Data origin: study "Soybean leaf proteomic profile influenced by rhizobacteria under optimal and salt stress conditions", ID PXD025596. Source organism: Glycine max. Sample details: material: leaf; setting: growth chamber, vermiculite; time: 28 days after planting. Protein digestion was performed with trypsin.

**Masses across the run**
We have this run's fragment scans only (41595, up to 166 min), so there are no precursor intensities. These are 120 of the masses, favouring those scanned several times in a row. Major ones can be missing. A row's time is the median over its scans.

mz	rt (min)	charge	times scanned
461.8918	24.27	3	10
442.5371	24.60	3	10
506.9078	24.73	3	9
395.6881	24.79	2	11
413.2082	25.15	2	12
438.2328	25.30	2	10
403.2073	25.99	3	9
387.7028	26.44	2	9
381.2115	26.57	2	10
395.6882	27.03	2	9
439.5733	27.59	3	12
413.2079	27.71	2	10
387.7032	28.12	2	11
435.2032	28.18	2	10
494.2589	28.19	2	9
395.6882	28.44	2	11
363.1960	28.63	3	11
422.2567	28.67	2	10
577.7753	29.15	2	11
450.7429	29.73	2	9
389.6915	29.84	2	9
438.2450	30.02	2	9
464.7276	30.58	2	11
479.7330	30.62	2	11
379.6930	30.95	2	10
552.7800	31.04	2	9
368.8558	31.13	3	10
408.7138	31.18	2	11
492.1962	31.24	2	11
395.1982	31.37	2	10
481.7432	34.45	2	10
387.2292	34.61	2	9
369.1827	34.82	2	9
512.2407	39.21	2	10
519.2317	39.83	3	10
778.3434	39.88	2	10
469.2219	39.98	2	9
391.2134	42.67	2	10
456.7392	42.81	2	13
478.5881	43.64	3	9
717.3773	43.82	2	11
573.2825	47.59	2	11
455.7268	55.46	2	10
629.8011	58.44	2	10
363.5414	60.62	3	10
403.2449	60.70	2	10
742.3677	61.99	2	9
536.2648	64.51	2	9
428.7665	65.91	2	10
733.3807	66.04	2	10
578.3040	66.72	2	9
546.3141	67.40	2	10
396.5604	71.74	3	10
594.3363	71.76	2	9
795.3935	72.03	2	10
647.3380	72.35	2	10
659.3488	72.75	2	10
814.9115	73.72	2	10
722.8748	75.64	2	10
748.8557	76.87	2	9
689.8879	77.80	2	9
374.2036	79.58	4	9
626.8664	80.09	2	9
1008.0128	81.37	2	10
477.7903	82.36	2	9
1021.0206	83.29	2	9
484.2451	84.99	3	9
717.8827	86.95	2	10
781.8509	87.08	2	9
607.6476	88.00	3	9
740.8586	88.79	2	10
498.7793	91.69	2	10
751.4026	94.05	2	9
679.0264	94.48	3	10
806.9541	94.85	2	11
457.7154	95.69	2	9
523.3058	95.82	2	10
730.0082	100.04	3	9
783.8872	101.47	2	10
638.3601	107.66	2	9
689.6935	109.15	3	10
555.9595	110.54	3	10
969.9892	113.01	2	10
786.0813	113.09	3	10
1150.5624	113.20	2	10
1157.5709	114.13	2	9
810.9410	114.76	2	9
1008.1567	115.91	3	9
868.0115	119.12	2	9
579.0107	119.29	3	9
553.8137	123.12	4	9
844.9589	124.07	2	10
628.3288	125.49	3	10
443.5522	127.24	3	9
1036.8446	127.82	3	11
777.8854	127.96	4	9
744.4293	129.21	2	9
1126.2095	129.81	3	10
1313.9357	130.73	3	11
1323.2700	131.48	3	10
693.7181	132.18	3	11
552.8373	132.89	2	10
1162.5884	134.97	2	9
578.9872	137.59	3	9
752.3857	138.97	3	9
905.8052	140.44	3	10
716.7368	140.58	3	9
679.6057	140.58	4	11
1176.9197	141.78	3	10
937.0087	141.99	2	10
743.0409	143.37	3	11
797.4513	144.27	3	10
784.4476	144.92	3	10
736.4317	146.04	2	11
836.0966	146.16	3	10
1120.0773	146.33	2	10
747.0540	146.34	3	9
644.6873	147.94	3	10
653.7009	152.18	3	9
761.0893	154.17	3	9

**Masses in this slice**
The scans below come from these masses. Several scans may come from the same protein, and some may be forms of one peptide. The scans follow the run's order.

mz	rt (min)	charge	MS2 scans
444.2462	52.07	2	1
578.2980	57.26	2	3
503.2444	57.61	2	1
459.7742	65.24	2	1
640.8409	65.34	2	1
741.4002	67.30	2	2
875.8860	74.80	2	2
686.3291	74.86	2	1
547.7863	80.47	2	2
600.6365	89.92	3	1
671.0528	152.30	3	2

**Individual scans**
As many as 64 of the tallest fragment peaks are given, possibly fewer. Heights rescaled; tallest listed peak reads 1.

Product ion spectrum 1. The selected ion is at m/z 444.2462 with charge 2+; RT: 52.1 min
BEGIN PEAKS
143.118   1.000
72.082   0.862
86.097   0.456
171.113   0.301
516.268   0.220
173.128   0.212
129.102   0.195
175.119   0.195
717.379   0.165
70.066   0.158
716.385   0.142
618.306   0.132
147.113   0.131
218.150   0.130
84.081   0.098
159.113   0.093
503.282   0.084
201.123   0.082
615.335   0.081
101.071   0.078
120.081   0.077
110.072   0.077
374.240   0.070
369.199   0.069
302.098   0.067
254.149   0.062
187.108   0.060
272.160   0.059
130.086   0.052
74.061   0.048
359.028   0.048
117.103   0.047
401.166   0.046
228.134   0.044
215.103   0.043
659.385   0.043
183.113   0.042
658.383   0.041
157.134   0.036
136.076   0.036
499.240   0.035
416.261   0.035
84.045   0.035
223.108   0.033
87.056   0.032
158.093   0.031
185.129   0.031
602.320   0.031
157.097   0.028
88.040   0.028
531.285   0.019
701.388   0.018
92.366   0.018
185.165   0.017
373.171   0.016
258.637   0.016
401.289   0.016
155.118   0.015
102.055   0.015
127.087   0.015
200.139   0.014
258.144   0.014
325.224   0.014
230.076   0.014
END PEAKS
Best candidate: GLVDEGVAK [99%]
Source protein: Fe2OG dioxygenase domain-containing protein (LOC102659434, I1MJ89)
Identified fragments:
m/z 72.08: immonium V
m/z 84.05: immonium E-H2O
m/z 84.08: immonium K-NH3
m/z 86.10: immonium L/I
m/z 88.04: immonium D
m/z 102.06: immonium E
m/z 129.10: y1-H2O
m/z 130.09: y1-NH3
m/z 143.12: a2
m/z 147.11: y1
m/z 157.10: internal GV
m/z 171.11: b2
m/z 187.11: internal VD-CO
m/z 200.14: y2-H2O
m/z 201.12: y2-NH3
m/z 215.10: internal VD
m/z 218.15: y2
m/z 228.13: internal GVA
m/z 302.10: internal DEG
m/z 374.24: y4
m/z 401.17: internal VDEG
m/z 503.28: y5
m/z 618.31: y6
m/z 717.38: y7
Another precursor seems to contribute: AVTVFGHR/2 at m/z 443.75, with y1 175.12, b3 272.16, y3 369.20, y4 516.27, y5 615.34, y6 716.39

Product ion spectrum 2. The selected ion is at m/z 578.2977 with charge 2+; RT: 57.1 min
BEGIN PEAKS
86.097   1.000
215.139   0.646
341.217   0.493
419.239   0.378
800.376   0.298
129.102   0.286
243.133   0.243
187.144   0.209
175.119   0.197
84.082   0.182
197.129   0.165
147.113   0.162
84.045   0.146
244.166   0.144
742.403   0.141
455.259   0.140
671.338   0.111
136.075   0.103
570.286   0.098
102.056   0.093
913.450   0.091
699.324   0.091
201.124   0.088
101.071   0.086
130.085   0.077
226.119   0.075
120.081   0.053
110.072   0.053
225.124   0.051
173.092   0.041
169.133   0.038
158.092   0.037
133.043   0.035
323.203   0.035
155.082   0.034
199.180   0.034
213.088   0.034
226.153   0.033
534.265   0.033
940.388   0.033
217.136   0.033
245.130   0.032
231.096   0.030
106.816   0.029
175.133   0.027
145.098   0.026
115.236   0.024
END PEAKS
Best candidate: ELLTEDNPPK [99%]
Source protein: Fe2OG dioxygenase domain-containing protein (LOC102659434, I1MJ89)
Identified fragments:
m/z 84.05: immonium E-H2O
m/z 84.08: immonium K-NH3
m/z 86.10: immonium L/I
m/z 102.06: a1
m/z 129.10: y1-H2O
m/z 130.09: y1-NH3
m/z 147.11: y1
m/z 213.09: internal TE-H2O
m/z 215.14: a2
m/z 225.12: b2-H2O
m/z 226.15: y2-H2O
m/z 231.10: internal TE
m/z 243.13: b2
m/z 244.17: y2
m/z 341.22: y3
m/z 455.26: y4
m/z 570.29: y5
m/z 699.32: y6
m/z 800.38: y7
m/z 913.45: y8

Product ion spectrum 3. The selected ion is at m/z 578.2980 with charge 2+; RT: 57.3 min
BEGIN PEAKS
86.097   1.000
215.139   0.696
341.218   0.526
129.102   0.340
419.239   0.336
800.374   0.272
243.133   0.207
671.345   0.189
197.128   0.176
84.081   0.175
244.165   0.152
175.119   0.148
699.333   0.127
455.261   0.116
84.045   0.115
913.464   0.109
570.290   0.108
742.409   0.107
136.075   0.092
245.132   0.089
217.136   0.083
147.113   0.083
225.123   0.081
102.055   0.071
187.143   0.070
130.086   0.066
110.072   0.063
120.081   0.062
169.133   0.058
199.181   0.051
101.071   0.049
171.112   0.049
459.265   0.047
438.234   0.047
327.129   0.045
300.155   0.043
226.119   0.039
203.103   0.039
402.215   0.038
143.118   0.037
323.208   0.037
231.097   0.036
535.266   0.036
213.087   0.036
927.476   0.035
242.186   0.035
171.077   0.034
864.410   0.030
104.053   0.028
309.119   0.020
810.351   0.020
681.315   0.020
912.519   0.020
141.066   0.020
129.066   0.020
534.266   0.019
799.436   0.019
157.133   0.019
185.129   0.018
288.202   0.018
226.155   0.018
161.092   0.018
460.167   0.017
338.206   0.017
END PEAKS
The same precursor as scan 2 and at about the same time. Shared peaks include scan 2's y1, y2, y3, y4, y5, y6, y7 and y8.
Best candidate: ELLTEDNPPK [99%]
Source protein: Fe2OG dioxygenase domain-containing protein (LOC102659434, I1MJ89)
Identified fragments:
m/z 84.05: immonium E-H2O
m/z 84.08: immonium K-NH3
m/z 86.10: immonium L/I
m/z 102.06: a1
m/z 129.10: y1-H2O
m/z 130.09: y1-NH3
m/z 147.11: y1
m/z 203.10: internal TE-CO
m/z 213.09: internal TE-H2O
m/z 215.14: a2
m/z 225.12: b2-H2O
m/z 226.16: y2-H2O
m/z 231.10: internal TE
m/z 243.13: b2
m/z 244.17: y2
m/z 323.21: y3-H2O
m/z 327.13: internal DNP
m/z 338.21: b3-H2O
m/z 341.22: y3
m/z 438.23: y4-NH3
m/z 455.26: y4
m/z 460.17: internal TEDN
m/z 570.29: y5
m/z 681.32: y6-H2O
m/z 699.33: y6
m/z 800.37: y7
m/z 913.46: y8

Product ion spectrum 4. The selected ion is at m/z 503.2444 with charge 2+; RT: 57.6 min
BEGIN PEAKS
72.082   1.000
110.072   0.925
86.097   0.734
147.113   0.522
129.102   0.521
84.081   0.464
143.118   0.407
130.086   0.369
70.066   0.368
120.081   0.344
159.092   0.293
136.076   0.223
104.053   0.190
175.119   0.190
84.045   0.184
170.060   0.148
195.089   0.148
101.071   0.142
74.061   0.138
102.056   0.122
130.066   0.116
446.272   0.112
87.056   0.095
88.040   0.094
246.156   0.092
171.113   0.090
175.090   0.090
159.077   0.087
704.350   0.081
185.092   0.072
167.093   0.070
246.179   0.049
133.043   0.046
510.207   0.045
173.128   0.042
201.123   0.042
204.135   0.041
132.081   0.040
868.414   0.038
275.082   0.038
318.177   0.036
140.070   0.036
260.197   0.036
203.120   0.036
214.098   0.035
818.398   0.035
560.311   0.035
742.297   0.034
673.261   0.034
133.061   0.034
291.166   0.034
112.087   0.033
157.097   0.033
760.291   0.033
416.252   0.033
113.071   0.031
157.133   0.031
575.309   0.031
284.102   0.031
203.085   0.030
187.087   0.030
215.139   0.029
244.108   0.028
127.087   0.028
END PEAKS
Best candidate: HGWEYSVK [99%]
Source protein: NADH dehydrogenase [ubiquinone] iron-sulfur protein 4, mitochondrial (GLYMA_17G160400, I1MVK7)
Identified fragments:
m/z 72.08: immonium V
m/z 84.05: immonium E-H2O
m/z 84.08: immonium K-NH3
m/z 102.06: immonium E
m/z 110.07: immonium H
m/z 129.10: y1-H2O
m/z 130.09: y1-NH3
m/z 136.08: immonium Y
m/z 147.11: y1
m/z 159.09: immonium W
m/z 167.09: a2
m/z 195.09: b2
m/z 246.18: y2
m/z 510.21: b4
m/z 673.26: b5
m/z 742.30: b6-H2O
m/z 760.29: b6
m/z 868.41: y7

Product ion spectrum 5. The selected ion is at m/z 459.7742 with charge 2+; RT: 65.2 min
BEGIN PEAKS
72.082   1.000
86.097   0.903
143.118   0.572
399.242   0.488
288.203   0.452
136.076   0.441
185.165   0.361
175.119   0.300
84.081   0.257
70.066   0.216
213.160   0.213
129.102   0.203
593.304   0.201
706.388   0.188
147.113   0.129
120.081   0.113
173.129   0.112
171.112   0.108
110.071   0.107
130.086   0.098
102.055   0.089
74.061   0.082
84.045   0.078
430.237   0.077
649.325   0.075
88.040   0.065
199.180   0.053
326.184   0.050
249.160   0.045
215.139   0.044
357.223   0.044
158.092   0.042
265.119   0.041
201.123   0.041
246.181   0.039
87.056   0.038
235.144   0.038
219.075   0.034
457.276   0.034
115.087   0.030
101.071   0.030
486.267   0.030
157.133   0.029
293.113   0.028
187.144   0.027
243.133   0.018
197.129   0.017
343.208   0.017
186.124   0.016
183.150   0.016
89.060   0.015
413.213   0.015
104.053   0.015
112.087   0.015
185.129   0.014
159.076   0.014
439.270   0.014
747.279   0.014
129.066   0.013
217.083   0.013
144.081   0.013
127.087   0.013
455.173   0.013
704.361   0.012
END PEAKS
Best candidate: VLIYSPAR [99%]
Source protein: NADH dehydrogenase [ubiquinone] iron-sulfur protein 4, mitochondrial (GLYMA_17G160400, I1MVK7)
Identified fragments:
m/z 70.07: immonium P
m/z 72.08: immonium V
m/z 86.10: immonium L/I
m/z 112.09: immonium R-NH3
m/z 136.08: immonium Y
m/z 158.09: y1-NH3
m/z 175.12: y1
m/z 185.17: a2
m/z 213.16: b2
m/z 326.18: y3-NH3
m/z 343.21: y3
m/z 413.21: y4-NH3
m/z 430.24: y4
m/z 593.30: y5
m/z 706.39: y6

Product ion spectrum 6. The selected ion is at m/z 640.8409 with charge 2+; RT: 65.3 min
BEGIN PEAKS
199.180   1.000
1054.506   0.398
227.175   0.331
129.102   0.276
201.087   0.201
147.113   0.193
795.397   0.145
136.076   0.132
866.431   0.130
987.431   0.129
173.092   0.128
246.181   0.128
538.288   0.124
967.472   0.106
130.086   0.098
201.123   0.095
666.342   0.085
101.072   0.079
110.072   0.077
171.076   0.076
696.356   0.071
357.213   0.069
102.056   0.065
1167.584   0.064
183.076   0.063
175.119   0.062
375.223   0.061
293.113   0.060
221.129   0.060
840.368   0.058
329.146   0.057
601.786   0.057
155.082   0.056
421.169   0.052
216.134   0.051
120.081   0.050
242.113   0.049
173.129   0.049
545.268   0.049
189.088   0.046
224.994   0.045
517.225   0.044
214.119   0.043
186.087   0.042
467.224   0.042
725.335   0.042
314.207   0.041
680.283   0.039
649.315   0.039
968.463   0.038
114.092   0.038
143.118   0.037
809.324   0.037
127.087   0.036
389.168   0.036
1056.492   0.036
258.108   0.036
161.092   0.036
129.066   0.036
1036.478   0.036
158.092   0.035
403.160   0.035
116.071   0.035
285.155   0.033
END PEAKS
Best candidate: ILSTAEQYEVK [99%]
Source protein: histidine--tRNA ligase (LOC100793186, I1JPP8)
Identified fragments:
m/z 101.07: immonium Q
m/z 102.06: immonium E
m/z 129.10: y1-H2O
m/z 130.09: y1-NH3
m/z 136.08: immonium Y
m/z 147.11: y1
m/z 155.08: internal TA-H2O
m/z 161.09: internal ST-CO
m/z 171.08: internal ST-H2O
m/z 173.09: internal TA
m/z 173.13: internal LS-CO
m/z 183.08: internal AE-H2O
m/z 189.09: internal ST
m/z 199.18: a2
m/z 201.09: internal AE
m/z 201.12: internal LS
m/z 227.18: b2
m/z 246.18: y2
m/z 258.11: internal EQ
m/z 293.11: internal YE
m/z 314.21: b3
m/z 329.15: internal AEQ
m/z 357.21: y3-H2O
m/z 375.22: y3
m/z 389.17: internal STAE
m/z 403.16: internal EQY-H2O
m/z 421.17: internal EQY
m/z 538.29: y4
m/z 649.32: y5-NH3
m/z 666.34: y5
m/z 866.43: y7
m/z 967.47: y8
m/z 1054.51: y9
m/z 1167.58: y10

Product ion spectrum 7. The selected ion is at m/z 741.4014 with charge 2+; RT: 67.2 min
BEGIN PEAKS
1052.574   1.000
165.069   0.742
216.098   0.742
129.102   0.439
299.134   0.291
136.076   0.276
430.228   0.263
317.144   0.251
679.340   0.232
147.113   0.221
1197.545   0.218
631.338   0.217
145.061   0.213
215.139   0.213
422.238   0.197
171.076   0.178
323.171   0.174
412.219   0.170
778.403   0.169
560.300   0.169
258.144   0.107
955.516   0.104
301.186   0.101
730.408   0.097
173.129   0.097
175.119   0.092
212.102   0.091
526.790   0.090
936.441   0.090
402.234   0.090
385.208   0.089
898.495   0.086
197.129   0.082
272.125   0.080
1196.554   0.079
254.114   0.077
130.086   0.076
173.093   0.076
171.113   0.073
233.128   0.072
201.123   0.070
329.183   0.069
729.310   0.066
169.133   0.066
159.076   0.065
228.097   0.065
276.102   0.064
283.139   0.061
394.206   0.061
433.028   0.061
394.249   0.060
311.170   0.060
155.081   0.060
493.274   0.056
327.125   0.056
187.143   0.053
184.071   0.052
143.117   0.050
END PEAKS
Best candidate: SGALTPGPAVAGEVQK [99%]
Source protein: histidine--tRNA ligase (LOC100793186, I1JPP8)
Identified fragments:
m/z 129.10: y1-H2O
m/z 130.09: y1-NH3
m/z 145.06: b2
m/z 147.11: y1
m/z 216.10: b3
m/z 258.14: y2-NH3
m/z 301.19: a4
m/z 311.17: b4-H2O
m/z 323.17: internal PGPA
m/z 329.18: b4
m/z 402.23: a5
m/z 412.22: b5-H2O
m/z 422.24: internal PGPAV
m/z 430.23: b5
m/z 493.27: internal PGPAVA
m/z 526.79: y11++
m/z 560.30: y5
m/z 631.34: y6
m/z 730.41: y7
m/z 898.50: y9
m/z 955.52: y10
m/z 1052.57: y11

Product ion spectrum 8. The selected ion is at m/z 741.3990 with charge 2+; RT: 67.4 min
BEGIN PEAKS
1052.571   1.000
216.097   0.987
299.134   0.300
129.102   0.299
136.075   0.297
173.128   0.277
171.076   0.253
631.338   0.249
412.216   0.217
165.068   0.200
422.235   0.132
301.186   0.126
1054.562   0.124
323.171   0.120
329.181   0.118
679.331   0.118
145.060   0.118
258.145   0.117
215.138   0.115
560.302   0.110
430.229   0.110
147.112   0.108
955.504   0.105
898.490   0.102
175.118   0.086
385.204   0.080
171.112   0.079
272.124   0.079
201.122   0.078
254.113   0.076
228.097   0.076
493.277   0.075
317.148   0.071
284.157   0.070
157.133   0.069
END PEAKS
The same precursor as scan 7 and at about the same time. The peaks in common include scan 7's b3, b4, b5, y1, y5, y6, y9 and y11.
Best candidate: SGALTPGPAVAGEVQK [99%]
Source protein: histidine--tRNA ligase (LOC100793186, I1JPP8)
Identified fragments:
m/z 129.10: y1-H2O
m/z 145.06: b2
m/z 147.11: y1
m/z 171.11: internal AV
m/z 215.14: internal LT
m/z 216.10: b3
m/z 258.15: y2-NH3
m/z 301.19: a4
m/z 323.17: internal PGPA
m/z 329.18: b4
m/z 412.22: b5-H2O
m/z 422.24: internal PGPAV
m/z 430.23: b5
m/z 493.28: internal PGPAVA
m/z 560.30: y5
m/z 631.34: y6
m/z 898.49: y9
m/z 1052.57: y11

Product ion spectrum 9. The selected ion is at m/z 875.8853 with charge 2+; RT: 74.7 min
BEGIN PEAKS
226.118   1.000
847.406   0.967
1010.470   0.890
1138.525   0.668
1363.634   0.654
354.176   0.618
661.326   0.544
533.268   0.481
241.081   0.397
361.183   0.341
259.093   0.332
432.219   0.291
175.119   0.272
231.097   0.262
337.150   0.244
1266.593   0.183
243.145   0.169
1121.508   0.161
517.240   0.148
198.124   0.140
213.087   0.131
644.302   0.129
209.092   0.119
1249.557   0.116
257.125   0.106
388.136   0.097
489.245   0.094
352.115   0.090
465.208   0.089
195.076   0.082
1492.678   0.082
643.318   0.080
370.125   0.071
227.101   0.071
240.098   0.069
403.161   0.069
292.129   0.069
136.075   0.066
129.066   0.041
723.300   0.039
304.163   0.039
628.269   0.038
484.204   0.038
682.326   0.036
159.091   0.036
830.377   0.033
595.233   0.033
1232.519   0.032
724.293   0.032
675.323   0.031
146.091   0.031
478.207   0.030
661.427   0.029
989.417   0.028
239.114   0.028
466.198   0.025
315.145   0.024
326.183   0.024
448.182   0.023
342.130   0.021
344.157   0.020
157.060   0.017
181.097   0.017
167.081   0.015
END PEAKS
Best candidate: EEEPQQYWQTAGER [99%]
Source protein: Transmembrane protein (LOC100805720, I1JJU3)
Identified fragments:
m/z 129.07: internal AG
m/z 136.08: immonium Y
m/z 159.09: immonium W
m/z 175.12: y1
m/z 198.12: internal PQ-CO
m/z 209.09: internal EP-H2O
m/z 226.12: internal PQ
m/z 227.10: internal EP
m/z 231.10: a2
m/z 241.08: b2-H2O
m/z 257.13: internal QQ
m/z 259.09: b2
m/z 292.13: internal QY
m/z 304.16: y2
m/z 315.15: internal WQ
m/z 344.16: y3-NH3
m/z 354.18: internal PQQ
m/z 361.18: y3
m/z 370.13: b3-H2O
m/z 388.14: b3
m/z 432.22: y4
m/z 478.21: internal QYW
m/z 484.20: internal EEPQ
m/z 517.24: internal PQQY
m/z 533.27: y5
m/z 595.23: b5-H2O
m/z 643.32: y6-H2O
m/z 644.30: y6-NH3
m/z 661.33: y6
m/z 682.33: y11++
m/z 723.30: b6-H2O
m/z 830.38: y7-NH3
m/z 847.41: y7
m/z 1010.47: y8
m/z 1121.51: y9-NH3
m/z 1138.53: y9
m/z 1249.56: y10-NH3
m/z 1266.59: y10
m/z 1363.63: y11
m/z 1492.68: y12

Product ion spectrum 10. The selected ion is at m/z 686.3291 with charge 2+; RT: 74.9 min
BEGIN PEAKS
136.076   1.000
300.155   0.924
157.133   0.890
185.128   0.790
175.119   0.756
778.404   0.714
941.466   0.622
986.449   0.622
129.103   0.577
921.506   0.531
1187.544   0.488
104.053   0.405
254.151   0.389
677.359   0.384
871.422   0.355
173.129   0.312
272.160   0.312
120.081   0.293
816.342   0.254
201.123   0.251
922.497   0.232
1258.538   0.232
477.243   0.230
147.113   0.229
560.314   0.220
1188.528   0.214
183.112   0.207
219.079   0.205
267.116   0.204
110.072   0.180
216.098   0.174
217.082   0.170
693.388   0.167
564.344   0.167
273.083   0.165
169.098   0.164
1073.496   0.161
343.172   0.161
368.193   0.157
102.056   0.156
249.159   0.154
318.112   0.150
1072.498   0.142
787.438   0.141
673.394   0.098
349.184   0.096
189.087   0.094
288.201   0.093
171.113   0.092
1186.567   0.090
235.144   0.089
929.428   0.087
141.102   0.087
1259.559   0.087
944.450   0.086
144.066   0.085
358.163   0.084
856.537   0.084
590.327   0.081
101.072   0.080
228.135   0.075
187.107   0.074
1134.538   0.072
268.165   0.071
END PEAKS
Best candidate: IADMYTSLQSSR [99%]
Source protein: Isovaleryl-CoA dehydrogenase, mitochondrial (LOC100784046, K7LTG4)
Identified fragments:
m/z 101.07: immonium Q
m/z 104.05: immonium M
m/z 136.08: immonium Y
m/z 157.13: a2
m/z 173.13: internal SL-CO
m/z 175.12: y1
m/z 183.11: internal SL-H2O
m/z 185.13: b2
m/z 189.09: internal TS
m/z 201.12: internal SL
m/z 216.10: internal QS
m/z 272.16: a3
m/z 300.16: b3
m/z 318.11: internal ADM
m/z 349.18: y3
m/z 477.24: y4
m/z 590.33: y5
m/z 677.36: y6
m/z 778.40: y7
m/z 941.47: y8
m/z 1072.50: y9
m/z 1073.50: y9 isotope
m/z 1187.54: y10

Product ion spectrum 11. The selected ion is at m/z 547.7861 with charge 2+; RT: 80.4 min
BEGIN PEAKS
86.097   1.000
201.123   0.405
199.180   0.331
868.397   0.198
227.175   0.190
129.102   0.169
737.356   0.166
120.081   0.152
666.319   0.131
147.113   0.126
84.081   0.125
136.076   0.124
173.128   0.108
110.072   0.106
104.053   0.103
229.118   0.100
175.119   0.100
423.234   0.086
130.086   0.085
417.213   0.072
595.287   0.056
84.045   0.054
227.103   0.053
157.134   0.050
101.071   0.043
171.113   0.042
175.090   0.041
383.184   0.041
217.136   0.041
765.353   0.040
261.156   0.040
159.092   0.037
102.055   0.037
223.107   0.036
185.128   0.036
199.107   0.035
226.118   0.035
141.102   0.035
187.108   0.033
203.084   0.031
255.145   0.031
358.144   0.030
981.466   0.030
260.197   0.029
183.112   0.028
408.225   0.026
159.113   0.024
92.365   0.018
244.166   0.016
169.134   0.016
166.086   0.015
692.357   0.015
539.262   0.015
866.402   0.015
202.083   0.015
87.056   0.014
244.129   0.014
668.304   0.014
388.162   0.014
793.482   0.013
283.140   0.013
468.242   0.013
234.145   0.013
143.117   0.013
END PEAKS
Best candidate: ILMAAGDTFR [99%]
Source protein: SRP54-type proteins GTP-binding domain-containing protein (LOC100809203, I1KIG1)
Identified fragments:
m/z 86.10: immonium L/I
m/z 104.05: immonium M
m/z 120.08: immonium F
m/z 175.09: internal MA-CO
m/z 175.12: y1
m/z 199.18: a2
m/z 203.08: internal MA
m/z 227.18: b2
m/z 423.23: y3
m/z 595.29: y5
m/z 666.32: y6
m/z 737.36: y7
m/z 868.40: y8
Another precursor seems to contribute: DITPEMFNK/2 at m/z 547.76, with y1 147.11, b2 229.12, y2 261.16, y3 408.23, y4 539.26, y5 668.30, y6 765.35, y7 866.40

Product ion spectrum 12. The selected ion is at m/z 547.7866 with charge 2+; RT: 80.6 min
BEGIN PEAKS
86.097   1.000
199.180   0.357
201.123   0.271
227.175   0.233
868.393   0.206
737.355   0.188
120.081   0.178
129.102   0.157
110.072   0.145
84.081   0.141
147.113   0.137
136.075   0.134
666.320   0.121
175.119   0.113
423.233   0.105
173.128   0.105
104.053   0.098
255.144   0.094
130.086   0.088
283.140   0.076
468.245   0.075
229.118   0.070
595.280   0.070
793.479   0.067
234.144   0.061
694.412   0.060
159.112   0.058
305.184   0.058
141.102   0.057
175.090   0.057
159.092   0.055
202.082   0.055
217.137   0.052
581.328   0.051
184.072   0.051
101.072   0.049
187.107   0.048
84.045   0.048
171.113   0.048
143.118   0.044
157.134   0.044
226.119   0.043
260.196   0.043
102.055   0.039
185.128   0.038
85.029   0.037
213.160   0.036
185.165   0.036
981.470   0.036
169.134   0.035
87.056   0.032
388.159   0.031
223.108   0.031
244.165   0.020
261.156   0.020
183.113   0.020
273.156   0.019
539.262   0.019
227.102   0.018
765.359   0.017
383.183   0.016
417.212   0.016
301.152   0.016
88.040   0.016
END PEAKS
The same precursor as scan 11 and at about the same time. Shared peaks include scan 11's b2, y1, y3, y5, y6, y7 and y8.
Best candidate: ILMAAGDTFR [99%]
Source protein: SRP54-type proteins GTP-binding domain-containing protein (LOC100809203, I1KIG1)
Identified fragments:
m/z 86.10: immonium L/I
m/z 88.04: immonium D
m/z 104.05: immonium M
m/z 120.08: immonium F
m/z 175.12: y1
m/z 199.18: a2
m/z 227.18: b2
m/z 423.23: y3
m/z 595.28: y5
m/z 666.32: y6
m/z 737.36: y7
m/z 868.39: y8
m/z 981.47: y9
Another precursor seems to contribute: GGSVVLLYASK/2 at m/z 547.32, with y1 147.11, b3 202.08, y2 234.14, b4 301.15, y3 305.18, y4 468.25, y5 581.33, y6 694.41, y7 793.48

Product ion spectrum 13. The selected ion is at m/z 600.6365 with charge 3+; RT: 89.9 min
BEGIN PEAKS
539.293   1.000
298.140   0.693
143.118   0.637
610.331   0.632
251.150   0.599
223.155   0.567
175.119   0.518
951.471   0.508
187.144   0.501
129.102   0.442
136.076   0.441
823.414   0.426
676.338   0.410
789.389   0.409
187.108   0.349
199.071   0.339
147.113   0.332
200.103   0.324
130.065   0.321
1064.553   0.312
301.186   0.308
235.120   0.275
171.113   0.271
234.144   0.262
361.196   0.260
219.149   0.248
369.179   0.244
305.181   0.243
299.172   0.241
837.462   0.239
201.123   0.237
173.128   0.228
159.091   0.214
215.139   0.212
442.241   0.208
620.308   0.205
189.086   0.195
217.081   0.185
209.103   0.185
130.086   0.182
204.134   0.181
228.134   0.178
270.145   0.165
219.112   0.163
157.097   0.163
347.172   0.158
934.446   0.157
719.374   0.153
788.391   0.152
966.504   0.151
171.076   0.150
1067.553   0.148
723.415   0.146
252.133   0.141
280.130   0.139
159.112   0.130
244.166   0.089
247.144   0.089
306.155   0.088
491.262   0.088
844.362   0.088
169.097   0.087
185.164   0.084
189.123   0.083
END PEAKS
Best candidate: ESVAQFATENIAPHASK [99%]
Source protein: Isovaleryl-CoA dehydrogenase, mitochondrial (LOC100784046, K7LTG4)
Identified fragments:
m/z 129.10: y1-H2O
m/z 130.09: y1-NH3
m/z 147.11: y1
m/z 189.09: a2
m/z 199.07: b2-H2O
m/z 217.08: b2
m/z 234.14: y2
m/z 298.14: b3-H2O
m/z 299.17: internal VAQ
m/z 305.18: y3
m/z 306.16: internal APH
m/z 347.17: internal AQF
m/z 369.18: b4-H2O
m/z 442.24: y4
m/z 539.29: y5
m/z 610.33: y6
m/z 723.42: y7
m/z 837.46: y8
m/z 966.50: y9
m/z 1067.55: y10

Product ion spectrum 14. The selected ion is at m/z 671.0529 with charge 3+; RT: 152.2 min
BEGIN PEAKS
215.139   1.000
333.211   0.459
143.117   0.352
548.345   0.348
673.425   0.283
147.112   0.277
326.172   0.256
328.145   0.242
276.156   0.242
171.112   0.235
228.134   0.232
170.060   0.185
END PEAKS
Best candidate: AVGLSQEAVQELLQVLSVK [90%]
Source protein: histidine--tRNA ligase (LOC100793186, I1JPP8)
Identified fragments:
m/z 143.12: a2
m/z 147.11: y1
m/z 171.11: b2
m/z 215.14: y4-NH3++
m/z 228.13: b3
m/z 333.21: y3
m/z 673.43: y6

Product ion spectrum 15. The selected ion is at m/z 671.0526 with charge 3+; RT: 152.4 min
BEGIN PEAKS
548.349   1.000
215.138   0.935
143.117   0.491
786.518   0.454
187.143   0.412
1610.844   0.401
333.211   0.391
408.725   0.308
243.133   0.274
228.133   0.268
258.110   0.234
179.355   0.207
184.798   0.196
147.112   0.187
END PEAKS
Same precursor as scan 14 and at about the same time. The peaks in common include scan 14's b3, y1 and y3.
Best candidate: AVGLSQEAVQELLQVLSVK [60%]; or anything else [40%]
Source protein: histidine--tRNA ligase (LOC100793186, I1JPP8), if the peptide is right
Identified fragments:
m/z 143.12: a2
m/z 147.11: y1
m/z 215.14: y4-NH3++
m/z 228.13: b3
m/z 243.13: internal EL
m/z 258.11: internal QE
m/z 333.21: y3
m/z 786.52: y7

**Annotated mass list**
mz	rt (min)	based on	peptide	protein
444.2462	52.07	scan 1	GLVDEGVAK	Fe2OG dioxygenase domain-containing protein (I1MJ89)
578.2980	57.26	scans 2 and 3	ELLTEDNPPK	Fe2OG dioxygenase domain-containing protein (I1MJ89)
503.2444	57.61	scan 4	HGWEYSVK	NADH dehydrogenase [ubiquinone] iron-sulfur protein 4, mitochondrial (I1MVK7)
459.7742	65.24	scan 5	VLIYSPAR	NADH dehydrogenase [ubiquinone] iron-sulfur protein 4, mitochondrial (I1MVK7)
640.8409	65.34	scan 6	ILSTAEQYEVK	histidine--tRNA ligase (I1JPP8)
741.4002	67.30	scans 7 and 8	SGALTPGPAVAGEVQK	histidine--tRNA ligase (I1JPP8)
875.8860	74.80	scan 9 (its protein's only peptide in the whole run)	EEEPQQYWQTAGER	Transmembrane protein (I1JJU3) (rests on one peptide)
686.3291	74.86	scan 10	IADMYTSLQSSR	Isovaleryl-CoA dehydrogenase, mitochondrial (K7LTG4)
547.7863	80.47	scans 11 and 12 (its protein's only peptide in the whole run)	ILMAAGDTFR	SRP54-type proteins GTP-binding domain-containing protein (I1KIG1) (rests on one peptide)
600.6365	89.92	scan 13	ESVAQFATENIAPHASK	Isovaleryl-CoA dehydrogenase, mitochondrial (K7LTG4)
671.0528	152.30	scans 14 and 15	AVGLSQEAVQELLQVLSVK	histidine--tRNA ligase (I1JPP8)

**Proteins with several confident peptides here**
- Scans 1, 2 and 3: 2 peptides of Fe2OG dioxygenase domain-containing protein (LOC102659434, I1MJ89). These scans cover residues 35-43 and 333-342 of its 371 residues.
- Scans 4 and 5: 2 peptides of NADH dehydrogenase [ubiquinone] iron-sulfur protein 4, mitochondrial (GLYMA_17G160400, I1MVK7). These scans cover residues 45-52 and 112-119 of its 146 residues.
- Scans 6, 7, 8 and 14: 3 peptides of histidine--tRNA ligase (LOC100793186, I1JPP8). These scans cover residues 66-81, 286-304 and 486-496 of its 501 residues. Scan 15 may belong here too.
- Scans 10 and 13: 2 peptides of Isovaleryl-CoA dehydrogenase, mitochondrial (LOC100784046, K7LTG4). These scans cover residues 41-57 and 314-325 of its 409 residues.